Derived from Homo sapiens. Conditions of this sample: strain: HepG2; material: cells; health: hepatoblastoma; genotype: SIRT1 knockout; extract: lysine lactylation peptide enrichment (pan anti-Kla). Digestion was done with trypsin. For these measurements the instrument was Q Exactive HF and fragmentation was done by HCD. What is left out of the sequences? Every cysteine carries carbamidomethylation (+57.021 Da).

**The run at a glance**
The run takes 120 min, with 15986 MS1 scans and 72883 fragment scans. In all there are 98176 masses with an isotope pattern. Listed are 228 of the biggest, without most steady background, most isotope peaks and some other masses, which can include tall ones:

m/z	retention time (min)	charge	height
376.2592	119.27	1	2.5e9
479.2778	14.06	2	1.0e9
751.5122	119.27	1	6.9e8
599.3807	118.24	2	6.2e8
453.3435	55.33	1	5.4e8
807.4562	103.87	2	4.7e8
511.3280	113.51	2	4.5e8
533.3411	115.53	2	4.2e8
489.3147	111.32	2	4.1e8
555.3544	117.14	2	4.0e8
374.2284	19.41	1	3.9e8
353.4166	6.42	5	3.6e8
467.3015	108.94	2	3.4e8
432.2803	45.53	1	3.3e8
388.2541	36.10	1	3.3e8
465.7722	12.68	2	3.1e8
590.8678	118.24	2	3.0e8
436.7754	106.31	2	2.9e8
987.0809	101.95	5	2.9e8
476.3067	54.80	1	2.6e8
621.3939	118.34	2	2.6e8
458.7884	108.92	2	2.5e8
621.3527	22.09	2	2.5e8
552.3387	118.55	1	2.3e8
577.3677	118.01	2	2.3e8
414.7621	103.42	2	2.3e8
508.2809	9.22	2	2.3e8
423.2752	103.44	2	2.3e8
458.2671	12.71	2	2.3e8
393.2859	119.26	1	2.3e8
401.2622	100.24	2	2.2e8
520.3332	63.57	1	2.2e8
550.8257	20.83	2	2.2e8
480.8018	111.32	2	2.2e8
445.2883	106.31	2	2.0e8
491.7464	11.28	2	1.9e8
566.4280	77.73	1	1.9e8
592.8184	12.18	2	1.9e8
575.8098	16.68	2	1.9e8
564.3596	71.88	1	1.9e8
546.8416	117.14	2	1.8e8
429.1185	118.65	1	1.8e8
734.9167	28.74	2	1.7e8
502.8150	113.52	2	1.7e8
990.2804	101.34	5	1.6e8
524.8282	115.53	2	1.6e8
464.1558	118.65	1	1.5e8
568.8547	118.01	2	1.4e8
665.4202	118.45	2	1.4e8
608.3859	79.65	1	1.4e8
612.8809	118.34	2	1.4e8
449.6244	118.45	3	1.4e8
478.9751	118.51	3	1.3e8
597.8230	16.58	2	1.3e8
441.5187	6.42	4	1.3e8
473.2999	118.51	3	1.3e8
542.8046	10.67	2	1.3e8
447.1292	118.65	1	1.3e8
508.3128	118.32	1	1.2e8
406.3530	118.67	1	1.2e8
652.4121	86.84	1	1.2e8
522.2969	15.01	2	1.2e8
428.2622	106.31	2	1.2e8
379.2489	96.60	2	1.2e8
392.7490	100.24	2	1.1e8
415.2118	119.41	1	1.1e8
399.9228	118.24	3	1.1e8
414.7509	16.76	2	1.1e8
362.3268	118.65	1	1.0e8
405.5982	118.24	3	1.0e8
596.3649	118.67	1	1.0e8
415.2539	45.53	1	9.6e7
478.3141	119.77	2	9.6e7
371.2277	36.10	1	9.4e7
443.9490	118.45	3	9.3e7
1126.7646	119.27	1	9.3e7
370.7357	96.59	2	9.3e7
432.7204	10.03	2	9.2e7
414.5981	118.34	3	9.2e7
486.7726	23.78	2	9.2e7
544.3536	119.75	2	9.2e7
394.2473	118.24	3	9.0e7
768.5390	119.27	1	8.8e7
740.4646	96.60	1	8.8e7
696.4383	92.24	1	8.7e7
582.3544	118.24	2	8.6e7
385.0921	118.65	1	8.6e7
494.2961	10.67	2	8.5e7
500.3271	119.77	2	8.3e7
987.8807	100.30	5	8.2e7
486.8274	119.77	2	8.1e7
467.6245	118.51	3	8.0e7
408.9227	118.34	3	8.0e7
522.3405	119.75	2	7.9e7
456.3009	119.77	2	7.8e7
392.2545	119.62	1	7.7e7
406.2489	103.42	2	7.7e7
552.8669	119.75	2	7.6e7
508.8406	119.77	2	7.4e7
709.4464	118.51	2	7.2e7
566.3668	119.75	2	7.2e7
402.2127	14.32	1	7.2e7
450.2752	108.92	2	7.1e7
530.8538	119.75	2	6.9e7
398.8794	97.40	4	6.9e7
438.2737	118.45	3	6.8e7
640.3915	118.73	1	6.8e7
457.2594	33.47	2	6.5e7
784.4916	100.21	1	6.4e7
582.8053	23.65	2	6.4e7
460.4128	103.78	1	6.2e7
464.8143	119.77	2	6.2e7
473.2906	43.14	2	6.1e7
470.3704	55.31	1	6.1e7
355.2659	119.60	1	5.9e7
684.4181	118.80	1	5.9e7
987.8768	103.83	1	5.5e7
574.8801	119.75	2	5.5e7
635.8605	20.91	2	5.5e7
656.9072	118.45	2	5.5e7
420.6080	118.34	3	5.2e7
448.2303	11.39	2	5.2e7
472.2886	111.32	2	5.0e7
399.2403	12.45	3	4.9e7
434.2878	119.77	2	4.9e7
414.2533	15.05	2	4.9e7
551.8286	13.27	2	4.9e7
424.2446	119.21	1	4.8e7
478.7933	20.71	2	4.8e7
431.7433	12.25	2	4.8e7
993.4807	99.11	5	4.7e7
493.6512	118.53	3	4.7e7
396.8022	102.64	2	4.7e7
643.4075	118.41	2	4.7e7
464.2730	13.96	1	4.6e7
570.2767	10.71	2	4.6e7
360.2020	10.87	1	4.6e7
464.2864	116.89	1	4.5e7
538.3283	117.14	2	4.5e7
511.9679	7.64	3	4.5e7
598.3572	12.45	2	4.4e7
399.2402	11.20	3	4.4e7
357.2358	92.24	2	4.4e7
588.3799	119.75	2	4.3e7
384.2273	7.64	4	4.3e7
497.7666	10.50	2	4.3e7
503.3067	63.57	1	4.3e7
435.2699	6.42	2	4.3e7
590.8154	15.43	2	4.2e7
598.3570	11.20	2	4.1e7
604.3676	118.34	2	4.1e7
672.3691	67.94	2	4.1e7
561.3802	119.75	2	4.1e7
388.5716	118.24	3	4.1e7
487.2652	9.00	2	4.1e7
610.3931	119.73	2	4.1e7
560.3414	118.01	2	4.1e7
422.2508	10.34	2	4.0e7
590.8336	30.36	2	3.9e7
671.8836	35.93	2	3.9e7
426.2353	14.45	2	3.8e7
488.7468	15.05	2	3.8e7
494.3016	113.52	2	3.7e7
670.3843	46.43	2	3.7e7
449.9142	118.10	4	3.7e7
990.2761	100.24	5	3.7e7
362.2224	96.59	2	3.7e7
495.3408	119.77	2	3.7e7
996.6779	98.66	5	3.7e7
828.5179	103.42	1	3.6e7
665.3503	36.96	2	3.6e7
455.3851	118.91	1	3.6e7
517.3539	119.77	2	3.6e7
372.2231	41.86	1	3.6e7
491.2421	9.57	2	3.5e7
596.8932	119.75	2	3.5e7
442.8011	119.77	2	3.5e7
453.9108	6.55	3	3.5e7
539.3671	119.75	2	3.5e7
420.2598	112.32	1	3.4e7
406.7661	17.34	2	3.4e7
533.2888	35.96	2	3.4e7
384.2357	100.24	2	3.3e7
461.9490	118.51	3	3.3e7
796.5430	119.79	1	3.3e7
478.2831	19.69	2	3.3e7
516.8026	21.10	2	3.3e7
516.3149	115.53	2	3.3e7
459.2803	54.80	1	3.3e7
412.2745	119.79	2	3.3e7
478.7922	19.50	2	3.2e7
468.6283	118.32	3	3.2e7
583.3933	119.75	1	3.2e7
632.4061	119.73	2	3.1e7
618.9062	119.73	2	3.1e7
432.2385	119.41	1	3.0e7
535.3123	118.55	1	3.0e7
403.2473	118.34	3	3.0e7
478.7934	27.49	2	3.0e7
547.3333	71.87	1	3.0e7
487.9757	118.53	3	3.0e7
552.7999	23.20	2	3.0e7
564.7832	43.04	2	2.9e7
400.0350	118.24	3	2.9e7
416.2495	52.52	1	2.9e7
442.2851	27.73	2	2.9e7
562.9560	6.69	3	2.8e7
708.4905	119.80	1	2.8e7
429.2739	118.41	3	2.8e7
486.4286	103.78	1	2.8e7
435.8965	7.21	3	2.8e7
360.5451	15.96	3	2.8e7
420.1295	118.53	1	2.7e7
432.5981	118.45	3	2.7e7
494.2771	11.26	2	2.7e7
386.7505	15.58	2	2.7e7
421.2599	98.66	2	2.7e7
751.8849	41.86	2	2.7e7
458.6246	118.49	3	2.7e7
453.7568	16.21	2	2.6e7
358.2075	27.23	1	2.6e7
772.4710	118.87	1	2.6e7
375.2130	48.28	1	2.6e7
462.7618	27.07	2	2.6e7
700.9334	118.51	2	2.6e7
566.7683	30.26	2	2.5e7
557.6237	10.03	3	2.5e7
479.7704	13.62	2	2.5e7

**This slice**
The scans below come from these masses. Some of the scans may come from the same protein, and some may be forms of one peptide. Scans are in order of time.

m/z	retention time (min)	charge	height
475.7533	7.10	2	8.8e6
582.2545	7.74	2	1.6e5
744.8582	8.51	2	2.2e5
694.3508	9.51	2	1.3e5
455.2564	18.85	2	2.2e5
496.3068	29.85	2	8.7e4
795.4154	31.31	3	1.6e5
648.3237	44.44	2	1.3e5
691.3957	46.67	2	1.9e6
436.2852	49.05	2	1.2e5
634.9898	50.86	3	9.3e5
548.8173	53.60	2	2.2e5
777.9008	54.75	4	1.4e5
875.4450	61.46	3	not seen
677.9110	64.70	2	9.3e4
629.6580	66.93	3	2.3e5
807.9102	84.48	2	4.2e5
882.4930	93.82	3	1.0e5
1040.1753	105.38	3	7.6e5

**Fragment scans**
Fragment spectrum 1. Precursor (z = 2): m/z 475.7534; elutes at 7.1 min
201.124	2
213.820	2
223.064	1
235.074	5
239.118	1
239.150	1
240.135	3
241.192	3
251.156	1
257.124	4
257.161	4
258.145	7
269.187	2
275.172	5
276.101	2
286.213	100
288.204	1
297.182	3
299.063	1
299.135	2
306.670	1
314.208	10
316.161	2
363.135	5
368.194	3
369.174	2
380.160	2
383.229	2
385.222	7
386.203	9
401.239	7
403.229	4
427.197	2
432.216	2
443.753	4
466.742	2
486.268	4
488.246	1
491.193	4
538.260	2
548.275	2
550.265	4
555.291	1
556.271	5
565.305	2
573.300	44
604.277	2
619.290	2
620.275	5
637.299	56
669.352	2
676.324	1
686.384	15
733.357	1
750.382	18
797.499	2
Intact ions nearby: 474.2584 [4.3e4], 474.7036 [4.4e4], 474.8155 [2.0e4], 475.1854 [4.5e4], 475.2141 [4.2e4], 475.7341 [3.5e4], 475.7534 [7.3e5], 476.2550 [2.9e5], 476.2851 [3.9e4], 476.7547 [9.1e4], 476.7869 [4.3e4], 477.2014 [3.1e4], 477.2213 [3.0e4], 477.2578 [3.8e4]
Top hit: K[Lactyl]LSM[Oxidation]QQK - 0.75
Matched peaks:
201.124	2	internal LS
213.820	2	none
223.064	1	none
235.074	5	internal SM[Oxidation]
239.118	1	none
239.150	1	none
240.135	3	none
241.192	3	none
251.156	1	none
257.124	4	internal QQ
257.161	4	y2-H2O
258.145	7	y2-NH3
269.187	2	none
275.172	5	y2
276.101	2	internal M[Oxidation]Q
286.213	100	a2
288.204	1	none
297.182	3	b2-NH3
299.063	1	none
299.135	2	none
306.670	1	none
314.208	10	b2
316.161	2	none
363.135	5	internal SM[Oxidation]Q
368.194	3	none
369.174	2	none
380.160	2	none
383.229	2	b3-H2O
385.222	7	y3-H2O
386.203	9	y3-NH3
401.239	7	b3
403.229	4	y3
427.197	2	none
432.216	2	none
443.753	4	precursor-CH4SO(2+)
466.742	2	none
486.268	4	y4-CH4SO
488.246	1	none
491.193	4	internal SM[Oxidation]QQ
538.260	2	none
548.275	2	b4
550.265	4	y4
555.291	1	none
556.271	5	none
565.305	2	none
573.300	44	y5-CH4SO
604.277	2	none
619.290	2	y5-H2O
620.275	5	y5-NH3
637.299	56	y5
669.352	2	none
676.324	1	none
686.384	15	y6-CH4SO
733.357	1	y6-NH3
750.382	18	y6
797.499	2	none

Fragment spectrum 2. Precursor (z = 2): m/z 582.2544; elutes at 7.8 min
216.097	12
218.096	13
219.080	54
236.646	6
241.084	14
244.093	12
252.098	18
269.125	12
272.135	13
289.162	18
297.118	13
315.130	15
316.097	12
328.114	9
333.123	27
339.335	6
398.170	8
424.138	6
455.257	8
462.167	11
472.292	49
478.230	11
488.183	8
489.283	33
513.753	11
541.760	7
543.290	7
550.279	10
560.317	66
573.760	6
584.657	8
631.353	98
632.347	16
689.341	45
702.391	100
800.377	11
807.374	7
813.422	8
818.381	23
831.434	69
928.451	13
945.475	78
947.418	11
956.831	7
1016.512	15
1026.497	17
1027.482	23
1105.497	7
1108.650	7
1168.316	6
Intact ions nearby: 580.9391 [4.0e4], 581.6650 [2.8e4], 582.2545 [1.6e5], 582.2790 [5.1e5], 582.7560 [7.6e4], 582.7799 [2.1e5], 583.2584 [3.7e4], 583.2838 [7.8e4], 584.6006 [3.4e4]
Top hit: ESEEGCPK[Lactyl]R - 0.40
Matched peaks:
216.097	12	none
218.096	13	none
219.080	54	none
236.646	6	none
241.084	14	none
244.093	12	none
252.098	18	none
269.125	12	none
272.135	13	none
289.162	18	none
297.118	13	none
315.130	15	none
316.097	12	none
328.114	9	b3-H2O
333.123	27	none
339.335	6	none
398.170	8	none
424.138	6	none
455.257	8	y3-NH3
462.167	11	none
472.292	49	y3
478.230	11	none
488.183	8	none
489.283	33	none
513.753	11	none
541.760	7	none
543.290	7	none
550.279	10	none
560.317	66	none
573.760	6	none
584.657	8	none
631.353	98	none
632.347	16	none
689.341	45	y5
702.391	100	none
800.377	11	y6-H2O
807.374	7	none
813.422	8	none
818.381	23	y6
831.434	69	none
928.451	13	none
945.475	78	none
947.418	11	y7
956.831	7	none
1016.512	15	none
1026.497	17	none
1027.482	23	none
1105.497	7	none
1108.650	7	none
1168.316	6	none

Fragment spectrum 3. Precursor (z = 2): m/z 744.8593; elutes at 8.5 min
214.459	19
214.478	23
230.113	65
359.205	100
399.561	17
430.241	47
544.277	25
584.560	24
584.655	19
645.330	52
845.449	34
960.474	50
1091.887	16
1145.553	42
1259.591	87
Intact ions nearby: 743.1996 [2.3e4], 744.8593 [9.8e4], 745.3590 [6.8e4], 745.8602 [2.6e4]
Top hit: TQNGQDK[Lactyl]TNAPSR - 0.90
Matched peaks:
214.459	19	none
214.478	23	none
230.113	65	b2
359.205	100	y3
399.561	17	none
430.241	47	y4
544.277	25	y5
584.560	24	none
584.655	19	none
645.330	52	y6
845.449	34	y7
960.474	50	y8
1091.887	16	none
1145.553	42	y10
1259.591	87	y11

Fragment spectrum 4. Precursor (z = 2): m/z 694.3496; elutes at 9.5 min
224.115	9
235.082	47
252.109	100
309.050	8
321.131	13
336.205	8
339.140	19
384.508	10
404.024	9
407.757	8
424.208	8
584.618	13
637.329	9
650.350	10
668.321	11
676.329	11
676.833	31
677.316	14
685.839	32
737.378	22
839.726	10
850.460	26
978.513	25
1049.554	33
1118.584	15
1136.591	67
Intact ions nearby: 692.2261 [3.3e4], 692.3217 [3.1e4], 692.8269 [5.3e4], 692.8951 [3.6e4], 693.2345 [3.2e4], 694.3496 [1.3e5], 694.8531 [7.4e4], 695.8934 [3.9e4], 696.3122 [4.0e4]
Top hit: NHSAQLSSK[Lactyl]TSR - 0.75
Matched peaks:
224.115	9	a2
235.082	47	b2-NH3
252.109	100	b2
309.050	8	none
321.131	13	b3-H2O
336.205	8	none
339.140	19	b3
384.508	10	none
404.024	9	none
407.757	8	none
424.208	8	none
584.618	13	none
637.329	9	y11(2+)
650.350	10	y5
668.321	11	none
676.329	11	none
676.833	31	none
677.316	14	none
685.839	32	precursor-NH3(2+)
737.378	22	y6
839.726	10	none
850.460	26	y7
978.513	25	y8
1049.554	33	y9
1118.584	15	y10-H2O
1136.591	67	y10

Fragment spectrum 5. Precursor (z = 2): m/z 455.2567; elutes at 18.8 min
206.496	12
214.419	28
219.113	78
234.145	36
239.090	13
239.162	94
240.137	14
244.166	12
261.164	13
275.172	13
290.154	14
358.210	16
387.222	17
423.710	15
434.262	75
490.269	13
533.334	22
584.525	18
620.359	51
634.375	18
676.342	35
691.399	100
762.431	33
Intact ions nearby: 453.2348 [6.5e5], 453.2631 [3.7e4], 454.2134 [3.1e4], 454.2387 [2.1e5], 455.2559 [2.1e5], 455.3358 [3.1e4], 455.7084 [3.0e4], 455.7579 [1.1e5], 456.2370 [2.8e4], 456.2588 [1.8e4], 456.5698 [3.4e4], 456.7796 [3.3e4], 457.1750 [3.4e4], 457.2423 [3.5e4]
Top hit: FAASVK[Lactyl]SK - 0.90
Matched peaks:
206.496	12	none
214.419	28	none
219.113	78	b2
234.145	36	y2
239.090	13	none
239.162	94	none
240.137	14	none
244.166	12	none
261.164	13	none
275.172	13	none
290.154	14	b3
358.210	16	none
387.222	17	internal SVK[Lactyl]
423.710	15	none
434.262	75	y3
490.269	13	none
533.334	22	y4
584.525	18	none
620.359	51	y5
634.375	18	none
676.342	35	none
691.399	100	y6
762.431	33	y7

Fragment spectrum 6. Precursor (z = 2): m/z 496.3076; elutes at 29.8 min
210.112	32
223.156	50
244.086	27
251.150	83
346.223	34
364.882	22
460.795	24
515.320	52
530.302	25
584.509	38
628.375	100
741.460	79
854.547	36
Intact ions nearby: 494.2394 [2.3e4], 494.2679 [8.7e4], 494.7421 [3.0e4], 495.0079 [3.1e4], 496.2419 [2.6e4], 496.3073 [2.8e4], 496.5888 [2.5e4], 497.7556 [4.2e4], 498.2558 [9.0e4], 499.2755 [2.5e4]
Top hit: HLIPK[Lactyl]GVR - 0.35
Matched peaks:
210.112	32	none
223.156	50	a2
244.086	27	none
251.150	83	b2
346.223	34	b3-H2O
364.882	22	none
460.795	24	none
515.320	52	none
530.302	25	none
584.509	38	none
628.375	100	y5
741.460	79	y6
854.547	36	y7

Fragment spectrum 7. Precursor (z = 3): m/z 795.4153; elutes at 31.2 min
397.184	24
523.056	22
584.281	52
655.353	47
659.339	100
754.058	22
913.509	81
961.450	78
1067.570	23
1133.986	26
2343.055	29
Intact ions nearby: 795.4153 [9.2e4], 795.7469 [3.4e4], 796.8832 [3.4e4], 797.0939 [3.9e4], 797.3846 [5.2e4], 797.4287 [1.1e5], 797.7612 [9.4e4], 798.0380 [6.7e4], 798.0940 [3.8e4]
Top hit: RPGK[Lactyl]LTSTPGNQISSQPQGETK selected as M+1 - 0.40
Matched peaks:
397.184	24	internal PGNQ
523.056	22	none
584.281	52	none
655.353	47	b12(2+)
659.339	100	y6
754.058	22	none
913.509	81	b8
961.450	78	y9
1067.570	23	b10
1133.986	26	none
2343.055	29	none

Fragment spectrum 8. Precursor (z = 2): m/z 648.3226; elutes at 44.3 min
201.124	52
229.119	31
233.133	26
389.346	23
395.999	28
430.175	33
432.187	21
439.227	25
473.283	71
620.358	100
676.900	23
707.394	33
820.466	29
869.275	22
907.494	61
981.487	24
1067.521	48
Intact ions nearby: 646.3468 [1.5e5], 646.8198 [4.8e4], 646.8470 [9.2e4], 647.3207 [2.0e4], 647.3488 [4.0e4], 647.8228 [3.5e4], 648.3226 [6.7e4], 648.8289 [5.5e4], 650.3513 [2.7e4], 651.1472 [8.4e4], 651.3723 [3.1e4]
Top hit: VECSK[Lactyl]FGQIR - 0.75
Matched peaks:
201.124	52	a2
229.119	31	b2
233.133	26	none
389.346	23	none
395.999	28	none
430.175	33	none
432.187	21	b7-NH3(2+)
439.227	25	none
473.283	71	y4
620.358	100	y5
676.900	23	none
707.394	33	none
820.466	29	y6
869.275	22	none
907.494	61	y7
981.487	24	none
1067.521	48	y8

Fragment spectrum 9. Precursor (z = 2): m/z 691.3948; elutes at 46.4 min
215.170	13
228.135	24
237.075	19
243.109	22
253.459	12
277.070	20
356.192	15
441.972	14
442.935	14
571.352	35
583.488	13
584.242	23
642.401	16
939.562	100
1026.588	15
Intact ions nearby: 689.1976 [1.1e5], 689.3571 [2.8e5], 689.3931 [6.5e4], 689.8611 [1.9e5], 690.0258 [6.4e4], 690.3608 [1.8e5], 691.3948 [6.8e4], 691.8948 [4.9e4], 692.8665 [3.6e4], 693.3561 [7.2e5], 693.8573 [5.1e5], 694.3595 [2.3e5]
Top hit: LNQSPSLAPVK[Lactyl]R - 0.40
Matched peaks:
215.170	13	none
228.135	24	b2
237.075	19	none
243.109	22	internal NQ
253.459	12	none
277.070	20	none
356.192	15	b3
441.972	14	none
442.935	14	none
571.352	35	y4
583.488	13	none
584.242	23	none
642.401	16	y5
939.562	100	y8
1026.588	15	y9

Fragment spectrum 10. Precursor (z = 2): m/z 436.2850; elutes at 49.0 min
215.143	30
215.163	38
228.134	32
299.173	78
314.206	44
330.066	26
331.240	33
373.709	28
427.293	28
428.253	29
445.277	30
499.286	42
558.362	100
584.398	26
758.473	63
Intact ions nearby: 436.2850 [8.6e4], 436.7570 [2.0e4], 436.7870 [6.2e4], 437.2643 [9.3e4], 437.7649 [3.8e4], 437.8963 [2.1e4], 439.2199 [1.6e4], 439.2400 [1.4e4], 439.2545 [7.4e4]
Top hit: LK[Lactyl]LNALK - 0.90
Matched peaks:
215.143	30	none
215.163	38	none
228.134	32	internal LN
299.173	78	internal LNA
314.206	44	b2
330.066	26	none
331.240	33	y3
373.709	28	none
427.293	28	b3
428.253	29	y4-NH3
445.277	30	y4
499.286	42	internal K[Lactyl]LNA
558.362	100	y5
584.398	26	none
758.473	63	y6

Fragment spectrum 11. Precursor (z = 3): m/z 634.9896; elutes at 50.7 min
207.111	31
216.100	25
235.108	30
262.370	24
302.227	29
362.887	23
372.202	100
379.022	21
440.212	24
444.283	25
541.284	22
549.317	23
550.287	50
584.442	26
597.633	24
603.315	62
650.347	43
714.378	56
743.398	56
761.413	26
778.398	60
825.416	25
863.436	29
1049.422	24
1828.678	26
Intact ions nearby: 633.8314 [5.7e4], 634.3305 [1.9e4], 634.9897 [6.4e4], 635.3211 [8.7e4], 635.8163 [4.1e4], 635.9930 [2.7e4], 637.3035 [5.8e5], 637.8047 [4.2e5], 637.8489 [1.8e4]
Top hit: LSM[Oxidation]QQK[Lactyl]QLDWRPER - 0.40
Matched peaks:
207.111	31	none
216.100	25	none
235.108	30	none
262.370	24	none
302.227	29	none
362.887	23	none
372.202	100	y5(2+)
379.022	21	none
440.212	24	none
444.283	25	none
541.284	22	y8-H2O(2+)
549.317	23	none
550.287	50	y8(2+)
584.442	26	none
597.633	24	none
603.315	62	none
650.347	43	y9(2+)
714.378	56	y10(2+)
743.398	56	y5
761.413	26	none
778.398	60	y11(2+)
825.416	25	none
863.436	29	none
1049.422	24	none
1828.678	26	none

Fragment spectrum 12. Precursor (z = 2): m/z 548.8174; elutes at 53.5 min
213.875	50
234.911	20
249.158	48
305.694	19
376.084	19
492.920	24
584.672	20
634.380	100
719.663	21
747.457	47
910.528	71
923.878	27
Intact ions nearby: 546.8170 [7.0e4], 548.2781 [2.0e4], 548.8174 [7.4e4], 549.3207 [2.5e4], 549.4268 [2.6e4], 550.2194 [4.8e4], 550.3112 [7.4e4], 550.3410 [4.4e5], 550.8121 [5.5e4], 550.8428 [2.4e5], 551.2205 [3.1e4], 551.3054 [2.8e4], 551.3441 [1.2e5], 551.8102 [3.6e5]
Top hit: SVYLSSK[Lactyl]LK - 0.30; else SVYLSSKLK[Lactyl] - 0.05
Matched peaks (top candidate):
213.875	50	none
234.911	20	none
249.158	48	none
305.694	19	none
376.084	19	none
492.920	24	none
584.672	20	none
634.380	100	y5
719.663	21	none
747.457	47	y6
910.528	71	y7
923.878	27	none

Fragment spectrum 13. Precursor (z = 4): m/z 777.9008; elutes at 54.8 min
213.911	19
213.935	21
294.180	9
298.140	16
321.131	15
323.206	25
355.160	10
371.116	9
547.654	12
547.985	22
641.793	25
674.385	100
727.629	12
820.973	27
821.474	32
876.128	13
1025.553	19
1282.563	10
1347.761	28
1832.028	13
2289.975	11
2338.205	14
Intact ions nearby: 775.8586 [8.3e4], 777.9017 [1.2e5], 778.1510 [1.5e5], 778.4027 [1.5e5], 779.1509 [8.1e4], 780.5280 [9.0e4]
Top hit: DAPAESVAYHAQNNPPVPPKPQPK[Lactyl]VQEK - 0.30
Matched peaks:
213.911	19	none
213.935	21	none
294.180	9	internal PPV
298.140	16	internal PAE
321.131	15	none
323.206	25	internal PPK
355.160	10	b4
371.116	9	none
547.654	12	y14(3+)
547.985	22	y14(3+) iso1
641.793	25	none
674.385	100	y11(2+)
727.629	12	none
820.973	27	y14(2+)
821.474	32	y14(2+) iso1
876.128	13	none
1025.553	19	y8
1282.563	10	none
1347.761	28	y11
1832.028	13	none
2289.975	11	none
2338.205	14	none

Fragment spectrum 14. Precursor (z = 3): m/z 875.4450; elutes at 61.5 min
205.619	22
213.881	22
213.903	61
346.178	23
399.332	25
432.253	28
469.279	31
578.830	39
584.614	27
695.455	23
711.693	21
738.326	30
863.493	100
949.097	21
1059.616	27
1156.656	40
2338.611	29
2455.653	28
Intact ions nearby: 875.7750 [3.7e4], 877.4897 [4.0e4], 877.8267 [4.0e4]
Top hit: DAPAESVAYHAQNNPPVPPK[Lactyl]PQPK - 0.40
Matched peaks:
205.619	22	none
213.881	22	none
213.903	61	none
346.178	23	none
399.332	25	none
432.253	28	y7(2+)
469.279	31	y4
578.830	39	y10(2+)
584.614	27	none
695.455	23	none
711.693	21	none
738.326	30	none
863.493	100	y7
949.097	21	none
1059.616	27	y9
1156.656	40	y10
2338.611	29	none
2455.653	28	none

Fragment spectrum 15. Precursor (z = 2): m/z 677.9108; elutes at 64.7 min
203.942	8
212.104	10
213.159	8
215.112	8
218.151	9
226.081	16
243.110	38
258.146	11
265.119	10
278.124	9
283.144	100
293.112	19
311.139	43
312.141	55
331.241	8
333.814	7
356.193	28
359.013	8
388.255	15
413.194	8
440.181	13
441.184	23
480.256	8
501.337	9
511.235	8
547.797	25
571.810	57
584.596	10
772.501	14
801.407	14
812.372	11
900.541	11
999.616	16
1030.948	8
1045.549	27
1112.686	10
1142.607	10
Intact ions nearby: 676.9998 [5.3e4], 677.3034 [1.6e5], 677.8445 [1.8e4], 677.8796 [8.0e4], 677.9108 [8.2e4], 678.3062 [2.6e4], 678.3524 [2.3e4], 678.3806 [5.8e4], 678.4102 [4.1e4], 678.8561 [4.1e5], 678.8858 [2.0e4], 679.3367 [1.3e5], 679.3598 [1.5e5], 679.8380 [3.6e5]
Top hit: NQLVQK[Lactyl]AILQK - 0.90
Matched peaks:
203.942	8	none
212.104	10	none
213.159	8	none
215.112	8	a2
218.151	9	none
226.081	16	b2-NH3
243.110	38	b2
258.146	11	y2-NH3
265.119	10	none
278.124	9	none
283.144	100	none
293.112	19	none
311.139	43	none
312.141	55	none
331.241	8	none
333.814	7	none
356.193	28	b3
359.013	8	none
388.255	15	y3
413.194	8	none
440.181	13	none
441.184	23	none
480.256	8	none
501.337	9	y4
511.235	8	none
547.797	25	none
571.810	57	none
584.596	10	none
772.501	14	y6
801.407	14	none
812.372	11	none
900.541	11	y7
999.616	16	y8
1030.948	8	none
1045.549	27	none
1112.686	10	y9
1142.607	10	none

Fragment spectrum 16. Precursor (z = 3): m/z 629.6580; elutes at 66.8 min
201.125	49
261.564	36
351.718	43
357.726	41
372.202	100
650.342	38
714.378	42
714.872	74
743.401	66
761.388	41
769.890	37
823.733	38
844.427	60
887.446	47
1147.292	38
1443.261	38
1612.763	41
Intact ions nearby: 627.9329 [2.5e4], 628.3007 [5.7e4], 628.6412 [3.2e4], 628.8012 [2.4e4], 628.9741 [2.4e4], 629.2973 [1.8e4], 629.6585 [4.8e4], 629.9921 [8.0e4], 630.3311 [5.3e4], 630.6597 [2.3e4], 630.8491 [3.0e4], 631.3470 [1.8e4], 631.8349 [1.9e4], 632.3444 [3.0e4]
Top hit: LSMQQK[Lactyl]QLDWRPER - 0.35
Matched peaks:
201.125	49	b2
261.564	36	none
351.718	43	none
357.726	41	none
372.202	100	y5(2+)
650.342	38	y9(2+)
714.378	42	y10(2+)
714.872	74	none
743.401	66	y5
761.388	41	none
769.890	37	y11-NH3(2+)
823.733	38	none
844.427	60	none
887.446	47	y13(2+)
1147.292	38	none
1443.261	38	none
1612.763	41	none

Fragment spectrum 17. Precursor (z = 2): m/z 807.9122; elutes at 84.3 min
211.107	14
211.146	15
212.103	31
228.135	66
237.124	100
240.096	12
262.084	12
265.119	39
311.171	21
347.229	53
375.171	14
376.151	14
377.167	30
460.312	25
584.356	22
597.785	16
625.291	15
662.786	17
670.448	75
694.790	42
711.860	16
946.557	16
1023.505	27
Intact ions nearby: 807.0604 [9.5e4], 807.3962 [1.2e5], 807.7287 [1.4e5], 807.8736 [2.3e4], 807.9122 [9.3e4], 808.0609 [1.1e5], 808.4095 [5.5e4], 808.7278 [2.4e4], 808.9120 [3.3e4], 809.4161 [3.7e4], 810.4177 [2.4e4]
Top hit: TYEQM[Oxidation]EFPLLK[Lactyl]K - 0.35
Matched peaks:
211.107	14	none
211.146	15	internal PL
212.103	31	none
228.135	66	none
237.124	100	a2
240.096	12	none
262.084	12	none
265.119	39	b2
311.171	21	none
347.229	53	y2
375.171	14	none
376.151	14	b3-H2O
377.167	30	none
460.312	25	y3
584.356	22	none
597.785	16	none
625.291	15	none
662.786	17	none
670.448	75	y5
694.790	42	none
711.860	16	none
946.557	16	y7
1023.505	27	none

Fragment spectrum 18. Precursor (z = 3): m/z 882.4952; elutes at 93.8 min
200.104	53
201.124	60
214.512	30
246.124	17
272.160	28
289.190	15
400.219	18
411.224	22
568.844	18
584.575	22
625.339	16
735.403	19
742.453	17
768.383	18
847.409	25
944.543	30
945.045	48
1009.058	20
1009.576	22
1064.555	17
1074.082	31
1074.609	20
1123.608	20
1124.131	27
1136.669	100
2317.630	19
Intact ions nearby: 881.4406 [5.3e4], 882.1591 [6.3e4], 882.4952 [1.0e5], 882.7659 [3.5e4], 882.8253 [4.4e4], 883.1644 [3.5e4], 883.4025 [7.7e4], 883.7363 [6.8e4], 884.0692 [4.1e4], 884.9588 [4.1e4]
Top hit: SLAQVEEPAIEN[Deamidated]VKPPGSPVAK[Lactyl]LAK - 0.30; else SLAQVEEPAIENVKPPGSPVAK[Lactyl]LAK selected as M+1 - 0.10
Matched peaks (top candidate):
200.104	53	internal AQ
201.124	60	b2
214.512	30	none
246.124	17	none
272.160	28	b3
289.190	15	none
400.219	18	b4
411.224	22	internal EPAI
568.844	18	y11(2+)
584.575	22	none
625.339	16	none
735.403	19	none
742.453	17	none
768.383	18	none
847.409	25	none
944.543	30	none
945.045	48	y18(2+)
1009.058	20	none
1009.576	22	y19(2+)
1064.555	17	none
1074.082	31	y20(2+)
1074.609	20	none
1123.608	20	y21(2+)
1124.131	27	none
1136.669	100	y11
2317.630	19	none

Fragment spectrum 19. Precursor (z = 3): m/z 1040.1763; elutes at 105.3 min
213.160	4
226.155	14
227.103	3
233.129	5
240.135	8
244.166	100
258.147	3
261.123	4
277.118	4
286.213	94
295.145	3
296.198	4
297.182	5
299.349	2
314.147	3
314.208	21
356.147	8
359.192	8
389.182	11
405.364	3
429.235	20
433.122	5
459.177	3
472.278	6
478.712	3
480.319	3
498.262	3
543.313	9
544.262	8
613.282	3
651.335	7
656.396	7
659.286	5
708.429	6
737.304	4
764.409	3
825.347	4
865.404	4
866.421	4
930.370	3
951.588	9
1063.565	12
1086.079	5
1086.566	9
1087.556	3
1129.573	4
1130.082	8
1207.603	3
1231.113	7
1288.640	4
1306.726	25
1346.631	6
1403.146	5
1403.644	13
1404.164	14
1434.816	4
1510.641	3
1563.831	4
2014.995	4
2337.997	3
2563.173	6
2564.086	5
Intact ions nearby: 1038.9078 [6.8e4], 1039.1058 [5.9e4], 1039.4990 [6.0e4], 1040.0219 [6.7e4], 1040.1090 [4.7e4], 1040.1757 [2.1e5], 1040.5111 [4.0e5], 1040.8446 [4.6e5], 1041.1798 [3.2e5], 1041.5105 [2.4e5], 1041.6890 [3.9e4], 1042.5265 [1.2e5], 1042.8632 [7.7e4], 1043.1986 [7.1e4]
Top hit: K[Lactyl]LDDDSDSPSFFEEKPEEPVVLALDPK - 0.90
Matched peaks:
213.160	4	internal VL
226.155	14	y2-H2O
227.103	3	internal PE
233.129	5	none
240.135	8	internal EK-H2O
244.166	100	y2
258.147	3	internal EK
261.123	4	none
277.118	4	internal FE
286.213	94	a2
295.145	3	internal FF
296.198	4	b2-H2O
297.182	5	b2-NH3
299.349	2	none
314.147	3	none
314.208	21	b2
356.147	8	internal PEE
359.192	8	y3
389.182	11	none
405.364	3	none
429.235	20	b3
433.122	5	internal DDDS
459.177	3	none
472.278	6	y4
478.712	3	none
480.319	3	internal PVVLA
498.262	3	none
543.313	9	y5
544.262	8	b4
613.282	3	none
651.335	7	internal PEEPVV
656.396	7	y6
659.286	5	b5
708.429	6	none
737.304	4	none
764.409	3	none
825.347	4	none
865.404	4	none
866.421	4	none
930.370	3	b8-H2O
951.588	9	y9
1063.565	12	none
1086.079	5	y19(2+)
1086.566	9	none
1087.556	3	none
1129.573	4	y20(2+)
1130.082	8	y20(2+) iso1
1207.603	3	none
1231.113	7	none
1288.640	4	none
1306.726	25	y12
1346.631	6	none
1403.146	5	y25(2+)
1403.644	13	y25(2+) iso1
1404.164	14	none
1434.816	4	y13
1510.641	3	none
1563.831	4	none
2014.995	4	none
2337.997	3	none
2563.173	6	none
2564.086	5	none

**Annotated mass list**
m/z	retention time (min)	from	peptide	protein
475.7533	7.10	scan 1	K[Lactyl]LSM[Oxidation]QQK (uncertain)	HTATSF1, if the peptide is right
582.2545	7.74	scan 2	ESEEGCPK[Lactyl]R (only a guess)	HTATSF1, if the peptide is right
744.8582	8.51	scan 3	TQNGQDK[Lactyl]TNAPSR	ADNP
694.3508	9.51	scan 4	NHSAQLSSK[Lactyl]TSR (uncertain)	PRDM2, if the peptide is right
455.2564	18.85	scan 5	FAASVK[Lactyl]SK	PRDM2
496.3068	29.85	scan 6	HLIPK[Lactyl]GVR (only a guess)	PRDM2, if the peptide is right
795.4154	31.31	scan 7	RPGK[Lactyl]LTSTPGNQISSQPQGETK selected as M+1 (only a guess)	MCM9 (or a close relative), if the peptide is right
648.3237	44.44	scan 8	VECSK[Lactyl]FGQIR (uncertain)	HTATSF1, if the peptide is right
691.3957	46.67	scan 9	LNQSPSLAPVK[Lactyl]R (only a guess)	ADNP, if the peptide is right
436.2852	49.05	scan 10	LK[Lactyl]LNALK	PRDM2
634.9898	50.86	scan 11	LSM[Oxidation]QQK[Lactyl]QLDWRPER (only a guess)	HTATSF1, if the peptide is right
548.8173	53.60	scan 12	SVYLSSK[Lactyl]LK (only a guess)	PRDM2, if the peptide is right
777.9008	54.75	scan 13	DAPAESVAYHAQNNPPVPPKPQPK[Lactyl]VQEK (only a guess)	ADNP, if the peptide is right
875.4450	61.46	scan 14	DAPAESVAYHAQNNPPVPPK[Lactyl]PQPK (only a guess)	ADNP, if the peptide is right
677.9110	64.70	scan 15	NQLVQK[Lactyl]AILQK	PRDM2
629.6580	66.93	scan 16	LSMQQK[Lactyl]QLDWRPER (only a guess)	HTATSF1, if the peptide is right
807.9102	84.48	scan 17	TYEQM[Oxidation]EFPLLK[Lactyl]K (only a guess)	ADNP, if the peptide is right
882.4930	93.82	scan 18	SLAQVEEPAIEN[Deamidated]VKPPGSPVAK[Lactyl]LAK (only a guess)	MCM9 (or a close relative), if the peptide is right
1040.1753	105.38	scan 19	K[Lactyl]LDDDSDSPSFFEEKPEEPVVLALDPK	ADNP

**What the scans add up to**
- Scans 3 and 19: 2 peptides of Activity-dependent neuroprotector homeobox protein (ADNP, Q9H2P0). These scans cover residues 693-705 and 731-757 of its 1102 residues. Scans 9, 13, 14 and 17 may belong here too.
- Scans 5, 10 and 15: 3 peptides of PR domain zinc finger protein 2 (PRDM2, Q13029). These scans cover residues 1417-1423, 1426-1436 and 1559-1566 of its 1718 residues. Scans 4, 6 and 12 may belong here too.